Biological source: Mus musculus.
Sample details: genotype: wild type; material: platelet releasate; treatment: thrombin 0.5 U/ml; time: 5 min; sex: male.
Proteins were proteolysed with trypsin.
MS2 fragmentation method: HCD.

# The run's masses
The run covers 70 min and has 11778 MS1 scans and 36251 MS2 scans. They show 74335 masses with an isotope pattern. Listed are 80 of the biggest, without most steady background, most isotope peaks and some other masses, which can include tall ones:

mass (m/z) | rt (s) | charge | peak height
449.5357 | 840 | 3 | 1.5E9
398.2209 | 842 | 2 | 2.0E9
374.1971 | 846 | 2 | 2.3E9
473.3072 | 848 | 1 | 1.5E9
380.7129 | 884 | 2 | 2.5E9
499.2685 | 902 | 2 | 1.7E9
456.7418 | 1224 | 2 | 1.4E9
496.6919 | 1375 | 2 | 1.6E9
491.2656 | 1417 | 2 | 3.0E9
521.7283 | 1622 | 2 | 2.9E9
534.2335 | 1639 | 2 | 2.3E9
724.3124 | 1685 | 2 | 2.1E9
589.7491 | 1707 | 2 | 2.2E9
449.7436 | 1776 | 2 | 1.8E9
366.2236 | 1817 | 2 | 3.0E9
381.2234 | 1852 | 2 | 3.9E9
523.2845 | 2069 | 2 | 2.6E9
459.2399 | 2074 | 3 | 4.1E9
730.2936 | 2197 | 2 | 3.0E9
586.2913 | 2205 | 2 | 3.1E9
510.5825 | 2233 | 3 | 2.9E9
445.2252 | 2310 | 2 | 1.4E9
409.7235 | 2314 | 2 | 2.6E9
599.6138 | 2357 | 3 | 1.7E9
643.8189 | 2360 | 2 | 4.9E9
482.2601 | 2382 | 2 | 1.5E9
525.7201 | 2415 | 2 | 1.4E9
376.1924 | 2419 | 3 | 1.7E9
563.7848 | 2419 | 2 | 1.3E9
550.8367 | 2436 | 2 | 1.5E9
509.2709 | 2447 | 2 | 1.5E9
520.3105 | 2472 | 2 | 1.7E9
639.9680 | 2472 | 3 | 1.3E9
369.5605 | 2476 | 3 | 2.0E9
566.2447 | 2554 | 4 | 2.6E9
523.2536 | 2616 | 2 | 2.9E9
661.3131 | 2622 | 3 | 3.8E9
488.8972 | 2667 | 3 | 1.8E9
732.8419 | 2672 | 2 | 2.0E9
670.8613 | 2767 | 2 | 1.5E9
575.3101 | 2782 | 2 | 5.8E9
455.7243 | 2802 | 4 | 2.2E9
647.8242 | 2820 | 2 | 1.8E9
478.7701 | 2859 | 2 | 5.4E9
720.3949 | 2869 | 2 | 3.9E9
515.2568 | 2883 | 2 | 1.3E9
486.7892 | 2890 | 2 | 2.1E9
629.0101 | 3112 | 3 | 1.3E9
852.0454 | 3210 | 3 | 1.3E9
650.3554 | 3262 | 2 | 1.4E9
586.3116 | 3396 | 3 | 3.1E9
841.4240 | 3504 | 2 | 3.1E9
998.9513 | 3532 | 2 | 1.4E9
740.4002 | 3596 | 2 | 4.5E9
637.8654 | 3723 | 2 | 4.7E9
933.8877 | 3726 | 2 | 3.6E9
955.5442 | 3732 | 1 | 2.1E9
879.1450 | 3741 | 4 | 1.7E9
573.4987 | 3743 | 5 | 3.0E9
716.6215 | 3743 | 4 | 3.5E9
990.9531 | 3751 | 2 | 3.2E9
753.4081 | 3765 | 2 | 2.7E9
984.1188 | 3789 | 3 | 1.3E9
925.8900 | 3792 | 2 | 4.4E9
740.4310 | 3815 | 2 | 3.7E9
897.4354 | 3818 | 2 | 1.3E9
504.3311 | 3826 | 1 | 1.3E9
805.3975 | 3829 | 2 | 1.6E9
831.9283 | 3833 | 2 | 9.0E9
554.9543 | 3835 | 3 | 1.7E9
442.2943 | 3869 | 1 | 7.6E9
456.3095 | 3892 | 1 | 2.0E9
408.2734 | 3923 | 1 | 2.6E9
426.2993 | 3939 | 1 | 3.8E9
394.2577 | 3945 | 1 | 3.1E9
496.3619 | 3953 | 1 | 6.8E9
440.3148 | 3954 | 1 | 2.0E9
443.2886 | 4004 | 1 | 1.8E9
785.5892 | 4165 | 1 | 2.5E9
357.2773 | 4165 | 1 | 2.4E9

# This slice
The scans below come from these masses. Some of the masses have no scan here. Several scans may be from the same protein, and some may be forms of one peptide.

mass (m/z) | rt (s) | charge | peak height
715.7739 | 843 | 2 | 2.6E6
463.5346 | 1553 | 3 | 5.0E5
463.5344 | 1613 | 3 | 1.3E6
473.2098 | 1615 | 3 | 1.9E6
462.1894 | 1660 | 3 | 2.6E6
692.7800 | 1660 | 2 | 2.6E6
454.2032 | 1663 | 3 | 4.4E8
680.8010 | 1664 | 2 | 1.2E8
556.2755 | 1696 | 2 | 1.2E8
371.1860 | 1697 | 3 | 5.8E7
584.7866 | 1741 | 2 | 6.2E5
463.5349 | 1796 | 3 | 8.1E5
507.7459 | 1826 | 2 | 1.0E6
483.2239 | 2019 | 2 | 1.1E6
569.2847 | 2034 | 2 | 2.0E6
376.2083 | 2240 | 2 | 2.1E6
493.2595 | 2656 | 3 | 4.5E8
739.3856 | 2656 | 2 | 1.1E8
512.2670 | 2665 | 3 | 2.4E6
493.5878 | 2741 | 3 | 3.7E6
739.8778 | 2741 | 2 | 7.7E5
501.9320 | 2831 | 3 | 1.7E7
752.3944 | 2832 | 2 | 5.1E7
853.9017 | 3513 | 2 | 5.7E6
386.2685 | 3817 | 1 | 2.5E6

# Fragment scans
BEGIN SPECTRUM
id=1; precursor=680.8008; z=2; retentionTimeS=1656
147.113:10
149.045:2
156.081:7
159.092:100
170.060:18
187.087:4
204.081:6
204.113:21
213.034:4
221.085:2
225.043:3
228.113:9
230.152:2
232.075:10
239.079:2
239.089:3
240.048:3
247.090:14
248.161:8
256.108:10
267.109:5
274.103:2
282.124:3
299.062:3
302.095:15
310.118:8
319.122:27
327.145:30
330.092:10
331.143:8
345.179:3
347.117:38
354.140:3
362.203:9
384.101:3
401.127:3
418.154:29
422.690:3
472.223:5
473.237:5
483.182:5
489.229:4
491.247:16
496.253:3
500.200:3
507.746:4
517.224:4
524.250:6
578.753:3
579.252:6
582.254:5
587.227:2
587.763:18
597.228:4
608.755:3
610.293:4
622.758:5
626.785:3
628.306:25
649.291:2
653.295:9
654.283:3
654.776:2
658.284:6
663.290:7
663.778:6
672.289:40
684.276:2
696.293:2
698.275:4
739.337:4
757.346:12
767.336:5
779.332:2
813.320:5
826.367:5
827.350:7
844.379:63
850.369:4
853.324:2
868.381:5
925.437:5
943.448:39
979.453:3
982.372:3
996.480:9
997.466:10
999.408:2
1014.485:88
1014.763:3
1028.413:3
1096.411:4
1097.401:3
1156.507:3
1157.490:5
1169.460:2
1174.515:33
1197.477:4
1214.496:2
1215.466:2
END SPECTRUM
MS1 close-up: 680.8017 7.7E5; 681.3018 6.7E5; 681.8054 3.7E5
Call: WC[Carbamidomethyl]AVSEHENTK (prob. 99%)
Protein: Serotransferrin (Tf, Q921I1)
What each peak is: 159.092 (imm(W)); 1014.485 (y9); 844.379 (y7); 672.289 (prec-NH3²⁺); 943.448 (y8); 347.117 (b2); 1174.515 (y10); 418.154 (b3); 319.122 (a2); 628.306 (y5); 587.763 (y10²⁺); 491.247 (y4); 757.346 (y6); 997.466 (y9-NH3); 147.113 (y1); 232.075 (internal-C[Carbamidomethyl]A); 996.480 (y9-H2O); 362.203 (y3); 248.161 (y2); 331.143 (internal-C[Carbamidomethyl]AV); 827.350 (y7-NH3); 579.252 (y10-NH3²⁺); 204.081 (internal-C[Carbamidomethyl]A-CO); 1157.490 (y10-NH3); 267.109 (internal-EH); 483.182 (internal-SEHE); 826.367 (y7-H2O); 925.437 (y8-H2O); 472.223 (y8²⁺); 473.237 (y4-H2O); 1096.411 (b9-NH3); 489.229 (a4); 507.746 (y9²⁺); 739.337 (y6-H2O); 610.293 (y5-H2O); 517.224 (b4); 354.140 (internal-SEH); 578.753 (y10-H2O²⁺); 1156.507 (y10-H2O); 422.690 (y7²⁺); 500.200 (b8²⁺); 345.179 (y3-NH3); 230.152 (y2-H2O); 1214.496 (b10); 999.408 (b8)

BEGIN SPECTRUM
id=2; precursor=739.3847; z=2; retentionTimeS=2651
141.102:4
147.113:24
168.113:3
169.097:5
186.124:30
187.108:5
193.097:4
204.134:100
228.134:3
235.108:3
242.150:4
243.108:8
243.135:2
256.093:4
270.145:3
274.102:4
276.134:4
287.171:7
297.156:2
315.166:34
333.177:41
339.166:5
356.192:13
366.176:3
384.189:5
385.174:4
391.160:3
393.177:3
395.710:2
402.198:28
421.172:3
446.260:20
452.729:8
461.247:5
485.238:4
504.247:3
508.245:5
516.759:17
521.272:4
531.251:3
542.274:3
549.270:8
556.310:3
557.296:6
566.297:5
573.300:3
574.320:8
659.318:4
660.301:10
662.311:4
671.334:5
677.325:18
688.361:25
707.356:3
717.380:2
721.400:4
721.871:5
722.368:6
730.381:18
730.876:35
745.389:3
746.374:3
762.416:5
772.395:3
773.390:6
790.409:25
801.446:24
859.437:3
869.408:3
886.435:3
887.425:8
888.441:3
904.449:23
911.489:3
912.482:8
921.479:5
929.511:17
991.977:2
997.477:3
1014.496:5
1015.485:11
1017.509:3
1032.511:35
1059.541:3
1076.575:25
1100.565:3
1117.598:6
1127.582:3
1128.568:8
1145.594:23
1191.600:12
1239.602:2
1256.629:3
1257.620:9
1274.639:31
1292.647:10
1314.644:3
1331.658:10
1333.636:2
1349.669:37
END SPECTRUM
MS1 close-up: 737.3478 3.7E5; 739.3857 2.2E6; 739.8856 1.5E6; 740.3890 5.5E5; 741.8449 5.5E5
Call: KGTDFQLNQLEGK (prob. 99%)
Protein: Serotransferrin (Tf, Q921I1)
What each peak is: 204.134 (y2); 333.177 (y3); 1349.669 (y12); 1032.511 (b9); 730.876 (prec-NH3²⁺); 315.166 (y3-H2O); 1274.639 (b11); 186.124 (b2); 402.198 (b4); 1076.575 (y9); 790.409 (b7); 688.361 (y6); 147.113 (y1); 801.446 (y7); 904.449 (b8); 1145.594 (b10); 446.260 (y4); 730.381 (prec-H2O²⁺); 677.325 (b6); 516.759 (b9²⁺); 929.511 (y8); 356.192 (internal-QLN); 1191.600 (y10); 1015.485 (b9-NH3); 1331.658 (b12); 660.301 (b6-NH3); 1292.647 (y11); 1257.620 (b11-NH3); 912.482 (y8-NH3); 243.108 (internal-NQ); 574.320 (y5); 887.425 (b8-NH3); 549.270 (b5); 1128.568 (b10-NH3); 452.729 (b8²⁺); 287.171 (b3); 1117.598 (a10); 773.390 (b7-NH3); 557.296 (y5-NH3); 508.245 (b9-NH3²⁺); 671.334 (y6-NH3); 384.189 (b4-H2O); 762.416 (a7); 187.108 (y2-NH3); 339.166 (b6²⁺); 169.097 (b2-NH3); 1014.496 (b9-H2O); 659.318 (b6-H2O); 256.093 (internal-GTD-H2O); 521.272 (a5); 274.102 (internal-GTD); 485.238 (internal-NQLE); 385.174 (b4-NH3); 276.134 (internal-FQ); 242.150 (internal-QL); 886.435 (b8-H2O); 270.145 (b3-NH3); 531.251 (b5-H2O); 504.247 (internal-DFQL); 1256.629 (b11-H2O); 391.160 (internal-DFQ); 1127.582 (b10-H2O); 556.310 (y5-H2O); 573.300 (b10²⁺); 1059.541 (y9-NH3); 911.489 (y8-H2O); 772.395 (b7-H2O); 168.113 (b2-H2O); 228.134 (internal-LN); 421.172 (internal-GTDF); 395.710 (b7²⁺); 243.135 (internal-LE)

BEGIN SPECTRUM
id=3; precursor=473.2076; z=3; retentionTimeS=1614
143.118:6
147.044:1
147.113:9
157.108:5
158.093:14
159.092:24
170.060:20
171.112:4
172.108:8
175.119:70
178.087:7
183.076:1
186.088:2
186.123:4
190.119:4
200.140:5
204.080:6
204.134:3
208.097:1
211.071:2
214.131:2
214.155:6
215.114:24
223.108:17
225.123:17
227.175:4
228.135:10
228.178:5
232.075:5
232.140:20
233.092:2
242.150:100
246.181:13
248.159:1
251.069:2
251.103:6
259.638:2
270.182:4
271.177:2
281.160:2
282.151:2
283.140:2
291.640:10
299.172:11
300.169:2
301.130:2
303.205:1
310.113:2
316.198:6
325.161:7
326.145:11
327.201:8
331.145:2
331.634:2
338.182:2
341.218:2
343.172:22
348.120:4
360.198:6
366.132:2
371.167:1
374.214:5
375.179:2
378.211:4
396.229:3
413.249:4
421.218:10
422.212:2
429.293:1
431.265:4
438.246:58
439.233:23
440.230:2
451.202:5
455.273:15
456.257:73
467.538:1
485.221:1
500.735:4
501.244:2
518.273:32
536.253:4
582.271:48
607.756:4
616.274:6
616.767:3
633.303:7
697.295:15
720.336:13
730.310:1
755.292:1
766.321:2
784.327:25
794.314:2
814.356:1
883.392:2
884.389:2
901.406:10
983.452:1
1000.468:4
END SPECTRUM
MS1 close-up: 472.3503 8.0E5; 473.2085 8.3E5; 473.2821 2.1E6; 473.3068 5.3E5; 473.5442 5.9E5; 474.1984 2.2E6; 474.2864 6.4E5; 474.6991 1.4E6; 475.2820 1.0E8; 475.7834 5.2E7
Call: WC[Carbamidomethyl]AVSEH[Carbamidomethyl]ENTK (prob. 30%); else WC[Carbamidomethyl]AVSEHE[Carbamidomethyl]NTK (prob. 5%)
Localization is not certain.
Protein: Serotransferrin (Tf, Q921I1), if the peptide is right
What each peak is under the best match: 159.092 (imm(W)); 343.172 (y5²⁺); 901.406 (y7); 147.113 (y1); 616.274 (y10²⁺); 451.202 (y7²⁺); 500.735 (y8²⁺); 1000.468 (y8); 536.253 (y9²⁺); 607.756 (y10-NH3²⁺); 884.389 (y7-NH3); 883.392 (y7-H2O); 814.356 (y6); 248.159 (y2); 983.452 (y8-NH3); 467.538 (prec-NH3³⁺)

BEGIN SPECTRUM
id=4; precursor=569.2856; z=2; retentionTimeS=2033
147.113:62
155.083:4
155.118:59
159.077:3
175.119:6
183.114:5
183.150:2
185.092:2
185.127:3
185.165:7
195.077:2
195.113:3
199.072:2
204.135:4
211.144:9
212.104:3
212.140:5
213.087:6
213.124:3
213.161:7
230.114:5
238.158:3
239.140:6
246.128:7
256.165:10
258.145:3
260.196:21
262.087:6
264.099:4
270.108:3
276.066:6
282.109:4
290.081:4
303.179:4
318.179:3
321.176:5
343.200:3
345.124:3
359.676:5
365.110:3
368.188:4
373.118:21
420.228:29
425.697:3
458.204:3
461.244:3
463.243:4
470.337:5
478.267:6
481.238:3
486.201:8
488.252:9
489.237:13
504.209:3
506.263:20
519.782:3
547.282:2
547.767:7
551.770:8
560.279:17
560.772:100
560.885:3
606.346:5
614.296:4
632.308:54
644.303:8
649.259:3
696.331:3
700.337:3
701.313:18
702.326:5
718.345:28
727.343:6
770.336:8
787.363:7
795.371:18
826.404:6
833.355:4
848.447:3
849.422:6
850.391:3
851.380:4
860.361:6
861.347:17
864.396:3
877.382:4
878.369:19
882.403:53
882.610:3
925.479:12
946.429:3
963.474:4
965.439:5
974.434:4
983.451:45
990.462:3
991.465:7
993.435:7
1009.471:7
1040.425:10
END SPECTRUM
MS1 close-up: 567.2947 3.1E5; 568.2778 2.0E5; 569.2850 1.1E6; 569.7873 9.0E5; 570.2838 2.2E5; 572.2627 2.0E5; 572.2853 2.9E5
Call: [Delta:H(2)C(2)]-KTSYPDC[Carbamidomethyl]IK (prob. 90%)
Protein: Serotransferrin (Tf, Q921I1)
What each peak is: 560.772 (prec-NH3²⁺); 147.113 (y1); 155.118 (b1); 632.308 (y5); 882.403 (y7); 983.451 (y8); 420.228 (y3); 718.345 (b6); 260.196 (y2); 373.118 (internal-PDC[Carbamidomethyl]); 506.263 (b4); 878.369 (b7); 795.371 (y6); 701.313 (b6-NH3); 560.279 (prec-H2O²⁺); 861.347 (b7-NH3); 489.237 (b4-NH3); 256.165 (b2); 488.252 (b4-H2O); 486.201 (internal-PDC[Carbamidomethyl]I); 991.465 (b8); 213.087 (internal-PD); 276.066 (internal-DC[Carbamidomethyl]); 239.140 (b2-NH3); 860.361 (b7-H2O); 478.267 (a4); 965.439 (y8-H2O); 359.676 (b6²⁺); 974.434 (b8-NH3); 614.296 (y5-H2O); 343.200 (b3); 238.158 (b2-H2O); 700.337 (b6-H2O); 864.396 (y7-H2O); 185.092 (internal-PD-CO)

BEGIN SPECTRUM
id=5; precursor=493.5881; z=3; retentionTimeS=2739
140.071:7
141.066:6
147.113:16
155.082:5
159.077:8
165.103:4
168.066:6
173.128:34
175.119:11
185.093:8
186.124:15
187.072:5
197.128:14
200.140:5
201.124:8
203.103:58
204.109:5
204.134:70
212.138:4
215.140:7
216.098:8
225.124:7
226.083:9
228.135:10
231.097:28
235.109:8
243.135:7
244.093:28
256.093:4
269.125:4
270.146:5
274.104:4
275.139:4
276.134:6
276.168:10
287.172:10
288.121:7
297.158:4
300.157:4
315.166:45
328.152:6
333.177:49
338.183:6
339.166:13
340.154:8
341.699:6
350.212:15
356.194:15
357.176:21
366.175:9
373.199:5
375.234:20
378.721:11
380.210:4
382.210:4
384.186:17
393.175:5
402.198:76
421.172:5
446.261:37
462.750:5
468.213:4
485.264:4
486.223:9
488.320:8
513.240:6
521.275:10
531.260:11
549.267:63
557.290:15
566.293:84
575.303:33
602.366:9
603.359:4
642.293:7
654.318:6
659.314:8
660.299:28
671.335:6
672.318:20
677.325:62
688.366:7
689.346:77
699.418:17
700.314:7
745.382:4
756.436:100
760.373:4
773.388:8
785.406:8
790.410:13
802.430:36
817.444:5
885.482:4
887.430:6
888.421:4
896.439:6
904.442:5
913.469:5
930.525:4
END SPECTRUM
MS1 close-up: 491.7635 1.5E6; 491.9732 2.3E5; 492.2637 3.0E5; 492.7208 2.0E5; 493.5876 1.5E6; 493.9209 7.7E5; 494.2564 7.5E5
Relative to scan 2, the neutral mass is about 0.99 Da heavier. Shared peaks include that scan's b5, b6, b6²⁺, b7, y1, y2, y3 and y4. Shifted by that mass: scan 2's y5 to 575.303, y6 to 689.346, y7 to 802.430.
Call: KGTDFQLNQ[Deamidated]LEGK (prob. 99%)
Protein: Serotransferrin (Tf, Q921I1)
What each peak is: 689.346 (y6); 402.198 (b4); 204.134 (y2); 549.267 (b5); 677.325 (b6); 333.177 (y3); 315.166 (y3-H2O); 446.261 (y4); 802.430 (y7); 575.303 (y5); 660.299 (b6-NH3); 244.093 (internal-NQ[Deamidated]); 357.176 (internal-LNQ[Deamidated]); 672.318 (y6-NH3); 384.186 (b4-H2O); 147.113 (y1); 557.290 (y5-H2O); 186.124 (b2); 356.194 (internal-QLN); 339.166 (b6²⁺); 790.410 (b7); 531.260 (b5-H2O); 228.135 (internal-LN); 287.172 (b3); 521.275 (a5); 486.223 (internal-NQ[Deamidated]LE); 159.077 (internal-GT); 659.314 (b6-H2O); 785.406 (y7-NH3); 216.098 (internal-NQ[Deamidated]-CO); 773.388 (b7-NH3); 243.135 (internal-Q[Deamidated]L); 215.140 (internal-Q[Deamidated]L-CO); 671.335 (y6-H2O); 887.430 (b8-NH3); 276.134 (internal-FQ); 141.066 (internal-GT-H2O); 913.469 (y8-NH3); 200.140 (internal-LN-CO); 421.172 (internal-GTDF); 187.072 (internal-EG); 270.146 (b3-NH3); 274.104 (internal-GTD); 256.093 (internal-GTD-H2O); 300.157 (internal-LEG); 275.139 (b5²⁺)

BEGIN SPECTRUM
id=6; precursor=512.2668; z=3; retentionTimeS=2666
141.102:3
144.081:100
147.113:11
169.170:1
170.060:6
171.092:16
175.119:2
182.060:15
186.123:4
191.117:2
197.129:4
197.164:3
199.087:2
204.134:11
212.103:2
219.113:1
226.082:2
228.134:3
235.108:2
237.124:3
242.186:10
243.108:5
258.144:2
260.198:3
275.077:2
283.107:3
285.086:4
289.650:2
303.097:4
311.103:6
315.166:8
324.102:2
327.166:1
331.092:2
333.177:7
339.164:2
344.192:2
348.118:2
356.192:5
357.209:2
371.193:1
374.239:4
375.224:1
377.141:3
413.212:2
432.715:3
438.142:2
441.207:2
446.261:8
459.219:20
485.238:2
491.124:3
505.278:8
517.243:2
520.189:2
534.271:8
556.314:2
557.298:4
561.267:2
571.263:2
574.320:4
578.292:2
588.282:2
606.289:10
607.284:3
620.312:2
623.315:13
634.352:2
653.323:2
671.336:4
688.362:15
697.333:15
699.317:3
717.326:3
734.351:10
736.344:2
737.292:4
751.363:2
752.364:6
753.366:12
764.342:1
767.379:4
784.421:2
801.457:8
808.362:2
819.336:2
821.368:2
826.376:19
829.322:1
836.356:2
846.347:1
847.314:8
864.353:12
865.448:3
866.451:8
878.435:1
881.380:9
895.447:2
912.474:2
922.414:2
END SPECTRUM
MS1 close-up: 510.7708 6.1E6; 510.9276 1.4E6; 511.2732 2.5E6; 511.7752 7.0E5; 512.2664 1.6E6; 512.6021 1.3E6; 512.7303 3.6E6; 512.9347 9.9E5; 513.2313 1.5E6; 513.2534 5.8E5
Against scan 2, the neutral mass is about 57.02 Da heavier. The peaks in common include that scan's y1, y2, y3, y4, y5 and y6. Shifted by that mass: that scan's b3 to 344.192, b4 to 459.219, b5 to 606.289, b6 to 734.351.
Call: [Carbamidomethyl]-KGTDFQLNQLEGK (prob. 65%); else K[Carbamidomethyl]GTDFQLNQLEGK (prob. 10%)
Localization is not certain.
Protein: Serotransferrin (Tf, Q921I1), if the peptide is right
What each peak is under the best match: 459.219 (b4); 688.362 (y6); 204.134 (y2); 147.113 (y1); 734.351 (b6); 606.289 (b5); 315.166 (y3-H2O); 446.261 (y4); 333.177 (y3); 356.192 (internal-QLN); 557.298 (y5-NH3); 186.123 (b1); 671.336 (y6-NH3); 574.320 (y5); 717.326 (b6-NH3); 588.282 (b5-H2O); 556.314 (y5-H2O); 784.421 (y7-NH3); 441.207 (b4-H2O); 485.238 (internal-NQLE); 912.474 (y8-NH3); 344.192 (b3); 578.292 (a5); 371.193 (internal-QLE); 327.166 (b3-NH3)

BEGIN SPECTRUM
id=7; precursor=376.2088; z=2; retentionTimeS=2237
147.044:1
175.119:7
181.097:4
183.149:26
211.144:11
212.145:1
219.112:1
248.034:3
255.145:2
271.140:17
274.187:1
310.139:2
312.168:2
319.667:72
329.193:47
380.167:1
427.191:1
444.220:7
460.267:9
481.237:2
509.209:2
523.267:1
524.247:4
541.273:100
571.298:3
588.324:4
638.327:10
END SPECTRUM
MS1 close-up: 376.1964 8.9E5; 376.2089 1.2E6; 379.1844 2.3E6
Call: LPPDGPR (prob. 99%)
Protein: Serotransferrin (Tf, Q921I1)
What each peak is: 541.273 (y5); 319.667 (y6²⁺); 329.193 (y3); 183.149 (a2); 271.140 (y5²⁺); 211.144 (b2); 638.327 (y6); 444.220 (y4); 175.119 (y1); 524.247 (y5-NH3); 312.168 (y3-NH3); 310.139 (internal-PPD); 255.145 (y2-NH3); 427.191 (y4-NH3); 212.145 (b2 M+1); 523.267 (y5-H2O)

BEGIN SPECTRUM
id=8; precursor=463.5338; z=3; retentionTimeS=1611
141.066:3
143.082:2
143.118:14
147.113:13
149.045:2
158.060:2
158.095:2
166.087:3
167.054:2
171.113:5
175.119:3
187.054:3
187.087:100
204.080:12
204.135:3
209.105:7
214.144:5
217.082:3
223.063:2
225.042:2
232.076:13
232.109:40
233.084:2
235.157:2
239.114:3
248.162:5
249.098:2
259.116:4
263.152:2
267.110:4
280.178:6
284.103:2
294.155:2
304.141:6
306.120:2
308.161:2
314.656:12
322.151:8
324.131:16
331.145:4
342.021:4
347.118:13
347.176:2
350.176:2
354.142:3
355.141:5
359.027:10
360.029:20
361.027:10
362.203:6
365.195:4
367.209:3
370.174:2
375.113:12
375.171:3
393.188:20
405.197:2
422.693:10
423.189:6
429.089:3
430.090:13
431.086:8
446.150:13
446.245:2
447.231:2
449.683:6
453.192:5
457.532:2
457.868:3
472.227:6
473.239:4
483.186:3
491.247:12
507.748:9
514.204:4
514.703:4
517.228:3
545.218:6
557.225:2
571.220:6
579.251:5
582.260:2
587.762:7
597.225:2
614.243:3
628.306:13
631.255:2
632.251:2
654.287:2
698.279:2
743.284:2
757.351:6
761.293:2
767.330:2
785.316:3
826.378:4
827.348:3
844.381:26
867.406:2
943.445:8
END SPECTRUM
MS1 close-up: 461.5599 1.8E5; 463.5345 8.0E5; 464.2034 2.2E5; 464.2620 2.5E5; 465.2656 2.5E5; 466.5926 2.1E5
Compared with scan 1, this peptide measures about 27.99 Da heavier. The peaks in common include scan 1's y5, y6, y7, y7²⁺, y8, y8²⁺, y9²⁺ and y10²⁺. Shifted by that mass, divided by the ion's charge: scan 1's b2 to 375.113, b3 to 446.150, b4 to 545.218, b8²⁺ to 514.204.
Call: [Formyl]-WC[Carbamidomethyl]AVSEHENTK (prob. 90%)
Protein: Serotransferrin (Tf, Q921I1)
What each peak is: 187.087 (a1); 844.381 (y7); 143.118 (internal-AV-CO); 232.076 (internal-C[Carbamidomethyl]A); 446.150 (b3); 628.306 (y5); 347.118 (a2); 147.113 (y1); 491.247 (y4); 314.656 (y5²⁺); 204.080 (internal-C[Carbamidomethyl]A-CO); 375.113 (b2); 422.693 (y7²⁺); 507.748 (y9²⁺); 943.445 (y8); 587.762 (y10²⁺); 472.227 (y8²⁺); 571.220 (b9²⁺); 757.351 (y6); 545.218 (b4); 362.203 (y3); 449.683 (b7²⁺); 248.162 (y2); 171.113 (internal-AV); 579.251 (y10-NH3²⁺); 473.239 (y4-H2O); 826.378 (y7-H2O); 514.703 (b8²⁺ M+1); 514.204 (b8²⁺); 331.145 (internal-C[Carbamidomethyl]AV); 267.110 (internal-EH); 483.186 (internal-SEHE); 239.114 (internal-EH-CO); 457.868 (prec-H2O³⁺ M+1); 827.348 (y7-NH3); 217.082 (internal-SE); 614.243 (b5-H2O); 354.142 (internal-SEH); 761.293 (b6); 457.532 (prec-H2O³⁺); 743.284 (b6-H2O); 632.251 (b5); 370.174 (y6-H2O²⁺); 249.098 (internal-EH-H2O)

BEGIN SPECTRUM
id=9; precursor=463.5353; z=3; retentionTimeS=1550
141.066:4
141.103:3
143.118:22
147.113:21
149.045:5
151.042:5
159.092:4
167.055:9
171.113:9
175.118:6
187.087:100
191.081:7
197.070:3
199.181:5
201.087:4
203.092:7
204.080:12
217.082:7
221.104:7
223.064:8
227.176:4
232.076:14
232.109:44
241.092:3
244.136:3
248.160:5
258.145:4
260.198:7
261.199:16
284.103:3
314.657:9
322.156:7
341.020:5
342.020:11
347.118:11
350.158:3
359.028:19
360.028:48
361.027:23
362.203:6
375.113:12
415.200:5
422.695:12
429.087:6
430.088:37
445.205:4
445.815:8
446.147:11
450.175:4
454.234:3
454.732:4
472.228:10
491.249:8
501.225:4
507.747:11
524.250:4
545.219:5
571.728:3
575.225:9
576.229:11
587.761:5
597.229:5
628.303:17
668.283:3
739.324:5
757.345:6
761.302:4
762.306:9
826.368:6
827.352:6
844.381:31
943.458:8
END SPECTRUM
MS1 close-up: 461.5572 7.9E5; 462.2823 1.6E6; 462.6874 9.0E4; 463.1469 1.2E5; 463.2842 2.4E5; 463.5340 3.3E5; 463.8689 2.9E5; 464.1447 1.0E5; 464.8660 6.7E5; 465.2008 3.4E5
Same precursor as scan 8. The peaks in common include scan 8's y5²⁺, y6, y7, y7²⁺, y8, y8²⁺, y9²⁺ and y10²⁺.
Call: [Formyl]-WC[Carbamidomethyl]AVSEHENTK (prob. 90%)
Protein: Serotransferrin (Tf, Q921I1)
What each peak is: 187.087 (a1); 844.381 (y7); 143.118 (internal-AV-CO); 147.113 (y1); 628.303 (y5); 232.076 (internal-C[Carbamidomethyl]A); 204.080 (internal-C[Carbamidomethyl]A-CO); 375.113 (b2); 422.695 (y7²⁺); 446.147 (b3); 507.747 (y9²⁺); 347.118 (a2); 472.228 (y8²⁺); 314.657 (y5²⁺); 171.113 (internal-AV); 491.249 (y4); 943.458 (y8); 217.082 (internal-SE); 827.352 (y7-NH3); 362.203 (y3); 757.345 (y6); 826.368 (y7-H2O); 587.761 (y10²⁺); 248.160 (y2); 545.219 (b4); 761.302 (b6); 159.092 (imm(W)); 258.145 (internal-AVS)

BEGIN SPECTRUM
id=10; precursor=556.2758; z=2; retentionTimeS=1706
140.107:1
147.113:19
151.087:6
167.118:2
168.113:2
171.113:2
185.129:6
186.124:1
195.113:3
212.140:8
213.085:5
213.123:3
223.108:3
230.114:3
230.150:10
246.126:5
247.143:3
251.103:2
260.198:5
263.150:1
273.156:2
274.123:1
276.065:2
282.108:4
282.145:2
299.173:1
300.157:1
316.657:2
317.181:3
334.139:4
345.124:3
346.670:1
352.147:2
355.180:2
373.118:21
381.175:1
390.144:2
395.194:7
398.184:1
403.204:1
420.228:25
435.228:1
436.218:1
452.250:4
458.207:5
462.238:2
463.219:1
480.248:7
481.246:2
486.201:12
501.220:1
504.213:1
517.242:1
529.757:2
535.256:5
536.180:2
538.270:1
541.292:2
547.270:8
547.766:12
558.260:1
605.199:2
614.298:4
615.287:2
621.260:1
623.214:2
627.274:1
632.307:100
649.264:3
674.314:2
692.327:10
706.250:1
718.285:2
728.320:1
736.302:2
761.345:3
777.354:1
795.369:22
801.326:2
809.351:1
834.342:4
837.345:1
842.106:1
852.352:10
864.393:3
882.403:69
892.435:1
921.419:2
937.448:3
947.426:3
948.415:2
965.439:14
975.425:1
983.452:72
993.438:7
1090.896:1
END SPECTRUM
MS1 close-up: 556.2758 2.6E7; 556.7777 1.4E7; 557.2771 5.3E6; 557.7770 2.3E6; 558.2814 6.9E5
Compared with scan 4, the neutral mass is about 26.02 Da lighter. Recurring here: that scan's y1, y2, y3, y5, y6, y7 and y8. Shifted by that mass, divided by the ion's charge: scan 4's b2 to 230.150, b3 to 317.181, b4 to 480.248, b6 to 692.327, b6²⁺ to 346.670.
Call: KTSYPDC[Carbamidomethyl]IK (prob. 99%)
Protein: Serotransferrin (Tf, Q921I1)
What each peak is: 632.307 (y5); 983.452 (y8); 882.403 (y7); 420.228 (y3); 795.369 (y6); 373.118 (internal-PDC[Carbamidomethyl]); 147.113 (y1); 965.439 (b8); 547.766 (prec-NH3²⁺); 486.201 (internal-PDC[Carbamidomethyl]I); 692.327 (b6); 852.352 (b7); 230.150 (b2); 212.140 (b2-H2O); 547.270 (prec-H2O²⁺); 480.248 (b4); 535.256 (y4); 213.085 (internal-PD); 260.198 (y2); 246.126 (internal-C[Carbamidomethyl]I-CO); 452.250 (a4); 614.298 (y5-H2O); 834.342 (b7-H2O); 223.108 (internal-SY-CO); 947.426 (b8-H2O); 937.448 (a8); 213.123 (b2-NH3); 864.393 (y7-H2O); 317.181 (b3); 948.415 (b8-NH3); 536.180 (internal-YPDC[Carbamidomethyl]); 462.238 (b4-H2O); 615.287 (y5-NH3); 674.314 (b6-H2O); 276.065 (internal-DC[Carbamidomethyl]); 251.103 (internal-SY); 316.657 (y5²⁺); 463.219 (b4-NH3); 299.173 (b3-H2O); 274.123 (internal-C[Carbamidomethyl]I); 300.157 (b3-NH3); 777.354 (y6-H2O); 517.242 (y4-H2O); 346.670 (b6²⁺); 403.204 (y3-NH3); 398.184 (y6²⁺)

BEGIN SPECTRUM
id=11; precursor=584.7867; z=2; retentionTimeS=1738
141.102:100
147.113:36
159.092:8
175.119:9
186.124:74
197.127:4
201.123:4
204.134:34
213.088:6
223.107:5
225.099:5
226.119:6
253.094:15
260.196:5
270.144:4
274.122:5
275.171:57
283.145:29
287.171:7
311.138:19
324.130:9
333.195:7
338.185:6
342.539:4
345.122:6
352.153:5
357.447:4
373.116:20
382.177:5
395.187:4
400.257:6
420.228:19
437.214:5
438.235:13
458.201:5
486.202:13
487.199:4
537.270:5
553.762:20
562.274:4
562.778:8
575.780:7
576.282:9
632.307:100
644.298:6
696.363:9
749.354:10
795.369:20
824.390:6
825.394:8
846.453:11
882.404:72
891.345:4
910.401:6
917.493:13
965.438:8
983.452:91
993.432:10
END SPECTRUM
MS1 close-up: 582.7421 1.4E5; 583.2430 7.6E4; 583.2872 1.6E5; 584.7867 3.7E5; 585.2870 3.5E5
Against scan 10, this peptide measures about 57.02 Da heavier. Shared peaks include that scan's y1, y2, y3, y5, y6, y7 and y8. Moved by the same mass: scan 10's b2 to 287.171, b4 to 537.270, b6 to 749.354.
Call: [Carbamidomethyl]-KTSYPDC[Carbamidomethyl]IK (prob. 55%); else K[Carbamidomethyl]TSYPDC[Carbamidomethyl]IK (prob. 35%)
Localization is not certain.
Protein: Serotransferrin (Tf, Q921I1)
What each peak is under the best match: 632.307 (y5); 983.452 (y8); 186.124 (b1); 882.404 (y7); 147.113 (y1); 795.369 (y6); 373.116 (internal-PDC[Carbamidomethyl]); 420.228 (y3); 486.202 (internal-PDC[Carbamidomethyl]I); 749.354 (b6); 576.282 (prec-H2O²⁺ M+1); 965.438 (y8-H2O); 575.780 (prec-H2O²⁺); 287.171 (b2); 213.088 (internal-PD); 260.196 (y2); 274.122 (internal-C[Carbamidomethyl]I); 352.153 (internal-TSY); 537.270 (b4); 270.144 (b2-NH3)

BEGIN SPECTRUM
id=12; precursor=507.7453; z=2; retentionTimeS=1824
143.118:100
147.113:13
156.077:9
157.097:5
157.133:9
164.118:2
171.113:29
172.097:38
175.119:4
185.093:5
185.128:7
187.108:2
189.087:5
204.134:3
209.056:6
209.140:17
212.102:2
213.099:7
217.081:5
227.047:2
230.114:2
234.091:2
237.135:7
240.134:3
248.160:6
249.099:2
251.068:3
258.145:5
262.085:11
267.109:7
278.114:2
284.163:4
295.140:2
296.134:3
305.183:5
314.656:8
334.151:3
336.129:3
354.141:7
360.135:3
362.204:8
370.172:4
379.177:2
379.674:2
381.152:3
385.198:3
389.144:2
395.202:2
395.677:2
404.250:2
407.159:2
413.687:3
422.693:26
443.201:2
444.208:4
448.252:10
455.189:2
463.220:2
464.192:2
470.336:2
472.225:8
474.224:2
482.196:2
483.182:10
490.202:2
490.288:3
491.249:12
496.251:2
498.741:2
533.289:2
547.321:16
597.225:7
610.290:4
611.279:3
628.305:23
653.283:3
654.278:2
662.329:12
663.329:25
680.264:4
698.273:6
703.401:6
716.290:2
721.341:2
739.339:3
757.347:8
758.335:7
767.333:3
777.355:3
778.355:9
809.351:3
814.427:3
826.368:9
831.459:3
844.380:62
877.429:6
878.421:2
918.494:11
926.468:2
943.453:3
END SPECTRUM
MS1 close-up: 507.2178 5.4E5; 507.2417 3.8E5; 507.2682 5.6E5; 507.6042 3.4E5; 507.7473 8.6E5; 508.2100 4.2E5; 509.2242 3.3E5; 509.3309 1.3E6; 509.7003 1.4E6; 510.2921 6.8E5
Against scan 1, the neutral mass is about 346.11 Da lighter. The peaks in common include scan 1's y3, y4, y5, y6, y7, y7²⁺, y8 and y8²⁺. Shifted by that mass: that scan's b4 to 171.113 (b2 here), b8 to 653.283 (b6 here).
Call: AVSEHENTK (prob. 99%)
Protein: Serotransferrin (Tf, Q921I1)
What each peak is: 143.118 (a2); 844.380 (y7); 171.113 (b2); 422.693 (y7²⁺); 628.305 (y5); 147.113 (y1); 491.249 (y4); 483.182 (internal-SEHE); 826.368 (y7-H2O); 472.225 (y8²⁺); 362.204 (y3); 314.656 (y5²⁺); 757.347 (y6); 354.141 (internal-SEH); 267.109 (internal-EH); 248.160 (y2); 189.087 (internal-SE-CO); 258.145 (b3); 217.081 (internal-SE); 370.172 (y6-H2O²⁺); 610.290 (y5-H2O); 240.134 (b3-H2O); 739.339 (y6-H2O); 653.283 (b6); 336.129 (internal-SEH-H2O); 413.687 (y7-H2O²⁺); 381.152 (internal-HEN); 611.279 (y5-NH3); 767.333 (b7); 943.453 (y8); 482.196 (internal-HENT); 249.099 (internal-EH-H2O); 379.177 (y6²⁺); 474.224 (y4-NH3); 187.108 (internal-VS); 498.741 (prec-H2O²⁺); 463.220 (y8-H2O²⁺)

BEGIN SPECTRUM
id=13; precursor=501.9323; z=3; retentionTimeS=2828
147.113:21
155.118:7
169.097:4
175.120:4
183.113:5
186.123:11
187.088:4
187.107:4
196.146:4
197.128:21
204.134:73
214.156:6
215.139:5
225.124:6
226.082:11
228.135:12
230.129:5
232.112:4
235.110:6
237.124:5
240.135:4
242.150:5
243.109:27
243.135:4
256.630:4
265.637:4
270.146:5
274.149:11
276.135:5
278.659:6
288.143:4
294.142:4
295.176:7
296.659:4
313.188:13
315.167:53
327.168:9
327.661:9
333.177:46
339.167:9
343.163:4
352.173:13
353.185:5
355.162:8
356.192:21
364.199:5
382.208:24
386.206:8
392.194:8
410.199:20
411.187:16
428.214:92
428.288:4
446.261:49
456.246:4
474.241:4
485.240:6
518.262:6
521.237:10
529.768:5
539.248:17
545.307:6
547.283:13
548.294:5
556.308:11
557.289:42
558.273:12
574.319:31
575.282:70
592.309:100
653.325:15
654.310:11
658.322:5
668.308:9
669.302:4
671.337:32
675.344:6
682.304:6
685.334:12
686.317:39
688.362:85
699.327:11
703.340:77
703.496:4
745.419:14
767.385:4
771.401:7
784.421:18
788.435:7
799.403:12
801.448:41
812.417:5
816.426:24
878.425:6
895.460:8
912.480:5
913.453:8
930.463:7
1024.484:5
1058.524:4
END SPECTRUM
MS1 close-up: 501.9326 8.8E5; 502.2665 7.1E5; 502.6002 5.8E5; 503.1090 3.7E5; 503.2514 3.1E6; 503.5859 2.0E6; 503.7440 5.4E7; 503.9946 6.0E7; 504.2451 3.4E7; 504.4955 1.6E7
Against scan 2, the neutral mass is about 26.02 Da heavier. Recurring here: scan 2's y1, y2, y3, y4, y5, y6 and y7. Moved by the same mass, divided by the ion's charge: that scan's b3 to 313.188, b4 to 428.214, b5 to 575.282, b6 to 703.340, b6²⁺ to 352.173.
Call: [Delta:H(2)C(2)]-KGTDFQLNQLEGK (prob. 85%)
Protein: Serotransferrin (Tf, Q921I1)
What each peak is: 428.214 (b4); 688.362 (y6); 703.340 (b6); 204.134 (y2); 575.282 (b5); 315.167 (y3-H2O); 446.261 (y4); 333.177 (y3); 557.289 (y5-NH3); 801.448 (y7); 686.317 (b6-NH3); 671.337 (y6-NH3); 574.319 (y5); 243.109 (internal-NQ); 816.426 (b7); 356.192 (internal-QLN); 147.113 (y1); 410.199 (b4-H2O); 784.421 (y7-NH3); 411.187 (b4-NH3); 352.173 (b6²⁺); 313.188 (b3); 685.334 (b6-H2O); 799.403 (b7-NH3); 228.135 (internal-LN); 556.308 (y5-H2O); 186.123 (y2-H2O); 788.435 (a7); 930.463 (b8); 295.176 (b3-H2O); 155.118 (b1); 225.124 (internal-LE-H2O); 278.659 (y5-H2O²⁺); 214.156 (internal-QL-CO); 675.344 (y12²⁺); 529.768 (b9²⁺); 912.480 (y8-NH3); 215.139 (internal-LE-CO); 276.135 (internal-FQ); 242.150 (internal-QL); 288.143 (b5²⁺); 1058.524 (b9); 456.246 (y8-H2O²⁺); 243.135 (internal-LE); 187.107 (y2-NH3)

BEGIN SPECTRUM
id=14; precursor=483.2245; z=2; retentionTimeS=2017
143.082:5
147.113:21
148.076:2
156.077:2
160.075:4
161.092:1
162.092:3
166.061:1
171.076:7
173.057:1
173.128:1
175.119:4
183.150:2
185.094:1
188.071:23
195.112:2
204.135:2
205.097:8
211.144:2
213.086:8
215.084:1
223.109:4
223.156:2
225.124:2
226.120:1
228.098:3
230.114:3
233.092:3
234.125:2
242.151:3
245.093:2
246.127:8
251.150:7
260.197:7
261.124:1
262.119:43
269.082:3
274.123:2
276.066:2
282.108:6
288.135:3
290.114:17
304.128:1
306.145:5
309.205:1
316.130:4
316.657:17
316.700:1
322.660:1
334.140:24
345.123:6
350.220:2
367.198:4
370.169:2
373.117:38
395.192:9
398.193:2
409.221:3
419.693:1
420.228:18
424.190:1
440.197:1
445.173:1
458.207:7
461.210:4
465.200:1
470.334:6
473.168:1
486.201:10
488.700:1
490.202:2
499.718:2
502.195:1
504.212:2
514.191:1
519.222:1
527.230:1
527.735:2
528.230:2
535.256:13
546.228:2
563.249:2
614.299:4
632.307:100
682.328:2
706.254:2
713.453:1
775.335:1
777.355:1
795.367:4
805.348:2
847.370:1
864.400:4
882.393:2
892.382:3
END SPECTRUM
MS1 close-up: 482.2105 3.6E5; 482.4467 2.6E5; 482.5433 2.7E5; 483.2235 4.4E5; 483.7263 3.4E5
Against scan 10, the neutral mass is about 146.10 Da lighter. Shared peaks include that scan's y1, y2, y3, y4, y5, y5²⁺, y6 and y6²⁺. Moved by the same mass: that scan's b3 to 171.076 (b2 here), b4 to 334.140 (b3 here), b6 to 546.228 (b5 here), b7 to 706.254 (b6 here).
Call: TS[Dehydrated]YPDC[Carbamidomethyl]IK (prob. 60%); else T[Dehydrated]SYPDC[Carbamidomethyl]IK (prob. 30%)
Localization is not certain.
Protein: Serotransferrin (Tf, Q921I1)
What each peak is under the best match: 632.307 (y5); 373.117 (internal-PDC[Carbamidomethyl]); 334.140 (b3); 147.113 (y1); 420.228 (y3); 316.657 (y5²⁺); 535.256 (y4); 486.201 (internal-PDC[Carbamidomethyl]I); 205.097 (internal-S[Dehydrated]Y-CO); 246.127 (internal-C[Carbamidomethyl]I-CO); 213.086 (internal-PD); 171.076 (b2); 260.197 (y2); 306.145 (a3); 143.082 (a2); 795.367 (y6); 864.400 (y7); 614.299 (y5-H2O); 316.130 (b3-H2O); 233.092 (internal-S[Dehydrated]Y); 706.254 (b6); 398.193 (y6²⁺); 274.123 (internal-C[Carbamidomethyl]I); 276.066 (internal-DC[Carbamidomethyl]); 546.228 (b5); 261.124 (internal-YP); 215.084 (internal-S[Dehydrated]Y-H2O); 847.370 (y7-NH3); 185.094 (internal-PD-CO); 445.173 (internal-S[Dehydrated]YPD); 424.190 (y7-NH3²⁺); 777.355 (y6-H2O)

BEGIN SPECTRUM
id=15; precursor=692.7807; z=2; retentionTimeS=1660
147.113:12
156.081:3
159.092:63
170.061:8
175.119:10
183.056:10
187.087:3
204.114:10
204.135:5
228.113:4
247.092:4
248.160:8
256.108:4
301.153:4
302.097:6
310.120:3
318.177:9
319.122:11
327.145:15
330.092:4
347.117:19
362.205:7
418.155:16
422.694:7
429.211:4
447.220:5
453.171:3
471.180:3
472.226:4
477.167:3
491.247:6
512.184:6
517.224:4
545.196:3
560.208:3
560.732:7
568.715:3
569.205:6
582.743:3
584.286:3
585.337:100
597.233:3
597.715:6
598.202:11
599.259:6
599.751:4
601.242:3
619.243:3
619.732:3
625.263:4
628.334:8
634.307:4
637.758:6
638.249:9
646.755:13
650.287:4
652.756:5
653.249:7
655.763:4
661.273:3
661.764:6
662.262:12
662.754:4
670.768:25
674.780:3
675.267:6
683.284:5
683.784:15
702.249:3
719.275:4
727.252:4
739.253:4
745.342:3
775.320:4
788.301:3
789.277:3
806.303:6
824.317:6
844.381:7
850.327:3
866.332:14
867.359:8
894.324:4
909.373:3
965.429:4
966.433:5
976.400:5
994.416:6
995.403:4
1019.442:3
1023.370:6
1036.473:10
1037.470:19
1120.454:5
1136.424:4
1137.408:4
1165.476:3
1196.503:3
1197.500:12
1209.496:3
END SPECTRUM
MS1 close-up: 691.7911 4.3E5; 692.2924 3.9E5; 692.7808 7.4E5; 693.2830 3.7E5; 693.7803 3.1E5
Against scan 1, this peptide measures about 23.96 Da heavier. Shared peaks include that scan's b2, b3, b4, y1, y2, y3 and y4. Moved by the same mass, divided by the ion's charge: that scan's b8 to 1023.370, b8²⁺ to 512.184, y10²⁺ to 599.751.
Call: WC[Carbamidomethyl]AVSEHENTK and an aluminium ion in place of three protons (+23.958 Da), position not fixed by the fragments (prob. 90%)
Protein: Serotransferrin (Tf, Q921I1)
What each peak is: 159.092 (imm(W)); 347.117 (b2); 418.155 (b3); 683.784 (prec-H2O²⁺); 147.113 (y1); 319.122 (a2); 248.160 (y2); 362.205 (y3); 569.205 (b9²⁺); 1023.370 (b8); 512.184 (b8²⁺); 491.247 (y4); 517.224 (b4); 1137.408 (b9); 739.253 (b6-H2O); 894.324 (b7); 599.751 (y10²⁺); 560.208 (b9-H2O²⁺); 850.327 (y7-H2O); 619.732 (b10²⁺); 477.167 (internal-VSE[Cation:Al]H)

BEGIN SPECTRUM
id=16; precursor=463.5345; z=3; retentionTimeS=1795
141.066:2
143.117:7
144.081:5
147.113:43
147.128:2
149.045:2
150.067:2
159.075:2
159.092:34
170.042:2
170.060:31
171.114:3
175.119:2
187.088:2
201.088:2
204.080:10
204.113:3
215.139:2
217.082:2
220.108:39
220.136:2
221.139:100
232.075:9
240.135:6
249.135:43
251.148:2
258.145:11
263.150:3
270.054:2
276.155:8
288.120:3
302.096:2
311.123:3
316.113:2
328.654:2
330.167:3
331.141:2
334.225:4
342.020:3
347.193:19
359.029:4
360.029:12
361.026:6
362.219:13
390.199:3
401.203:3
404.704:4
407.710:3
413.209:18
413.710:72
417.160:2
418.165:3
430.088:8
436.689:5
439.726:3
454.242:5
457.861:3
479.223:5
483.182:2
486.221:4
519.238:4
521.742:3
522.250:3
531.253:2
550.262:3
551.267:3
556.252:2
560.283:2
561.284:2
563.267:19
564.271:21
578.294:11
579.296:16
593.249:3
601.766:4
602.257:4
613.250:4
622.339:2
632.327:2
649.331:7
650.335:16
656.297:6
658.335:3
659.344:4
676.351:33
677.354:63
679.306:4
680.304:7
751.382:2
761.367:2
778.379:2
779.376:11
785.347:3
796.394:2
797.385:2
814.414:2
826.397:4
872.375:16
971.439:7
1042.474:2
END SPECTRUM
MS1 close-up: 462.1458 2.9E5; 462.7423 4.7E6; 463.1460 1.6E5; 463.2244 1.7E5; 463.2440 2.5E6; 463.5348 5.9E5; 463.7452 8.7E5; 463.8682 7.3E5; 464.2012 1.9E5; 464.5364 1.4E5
Against scan 1, the neutral mass is about 27.99 Da heavier. Recurring here: that scan's y1. Moved by the same mass: scan 1's y2 to 276.155, y3 to 390.199, y4 to 519.238, y5 to 656.297, y6 to 785.347.
Call: WC[Carbamidomethyl]AVSEHENT[Formyl]K (prob. 90%)
Protein: Serotransferrin (Tf, Q921I1)
What each peak is: 147.113 (y1); 159.092 (imm(W)); 872.375 (y7); 258.145 (y2-H2O); 276.155 (y2); 971.439 (y8); 656.297 (y5); 436.689 (y7²⁺); 486.221 (y8²⁺); 519.238 (y4); 601.766 (y10²⁺); 521.742 (y9²⁺); 593.249 (y10-NH3²⁺); 390.199 (y3); 785.347 (y6); 457.861 (prec-NH3³⁺); 1042.474 (y9); 187.088 (y3-NH3²⁺); 328.654 (y5²⁺)

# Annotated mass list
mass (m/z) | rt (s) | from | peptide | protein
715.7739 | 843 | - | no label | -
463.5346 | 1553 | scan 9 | [Formyl]-WC[Carbamidomethyl]AVSEHENTK | Tf
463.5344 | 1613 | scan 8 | [Formyl]-WC[Carbamidomethyl]AVSEHENTK | Tf
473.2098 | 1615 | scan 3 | WC[Carbamidomethyl]AVSEH[Carbamidomethyl]ENTK (only a guess) | Tf, if the peptide is right
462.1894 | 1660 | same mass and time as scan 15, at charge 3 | WC[Carbamidomethyl]AVSEHENTK, carrying an aluminium ion in place of three protons (+23.958 Da) at an undetermined site | Tf
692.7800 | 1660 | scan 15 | WC[Carbamidomethyl]AVSEHENTK + an aluminium ion in place of three protons (+23.958 Da) (site open) | Tf
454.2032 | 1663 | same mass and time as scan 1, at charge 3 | WC[Carbamidomethyl]AVSEHENTK | Tf
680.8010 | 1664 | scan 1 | WC[Carbamidomethyl]AVSEHENTK | Tf
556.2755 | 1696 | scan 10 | KTSYPDC[Carbamidomethyl]IK | Tf
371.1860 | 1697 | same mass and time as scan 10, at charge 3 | KTSYPDC[Carbamidomethyl]IK | Tf
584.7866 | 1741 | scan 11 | [Carbamidomethyl]-KTSYPDC[Carbamidomethyl]IK (site uncertain) | Tf
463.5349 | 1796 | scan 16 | WC[Carbamidomethyl]AVSEHENT[Formyl]K | Tf
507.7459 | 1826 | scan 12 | AVSEHENTK | Tf
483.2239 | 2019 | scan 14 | TS[Dehydrated]YPDC[Carbamidomethyl]IK (site uncertain) | Tf
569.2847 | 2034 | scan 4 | [Delta:H(2)C(2)]-KTSYPDC[Carbamidomethyl]IK | Tf
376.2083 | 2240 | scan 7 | LPPDGPR | Tf
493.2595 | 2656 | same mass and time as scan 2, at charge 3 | KGTDFQLNQLEGK | Tf
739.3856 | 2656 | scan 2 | KGTDFQLNQLEGK | Tf
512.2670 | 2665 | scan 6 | [Carbamidomethyl]-KGTDFQLNQLEGK (uncertain) | Tf, if the peptide is right
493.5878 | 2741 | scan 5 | KGTDFQLNQ[Deamidated]LEGK | Tf
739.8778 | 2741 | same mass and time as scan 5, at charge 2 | KGTDFQLNQ[Deamidated]LEGK | Tf
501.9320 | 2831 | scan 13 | [Delta:H(2)C(2)]-KGTDFQLNQLEGK | Tf
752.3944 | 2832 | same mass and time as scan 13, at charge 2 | [Delta:H(2)C(2)]-KGTDFQLNQLEGK | Tf
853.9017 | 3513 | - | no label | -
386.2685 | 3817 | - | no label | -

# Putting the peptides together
- Scans 1, 2, 4, 5, 7, 8, 9, 10, 11, 12, 13, 14, 15 and 16: 6 peptides of Serotransferrin (Tf, Q921I1). These scans cover residues 27-37, 49-55, 61-69 and 122-134 of its 697 residues. Scans 3 and 6 may belong here too.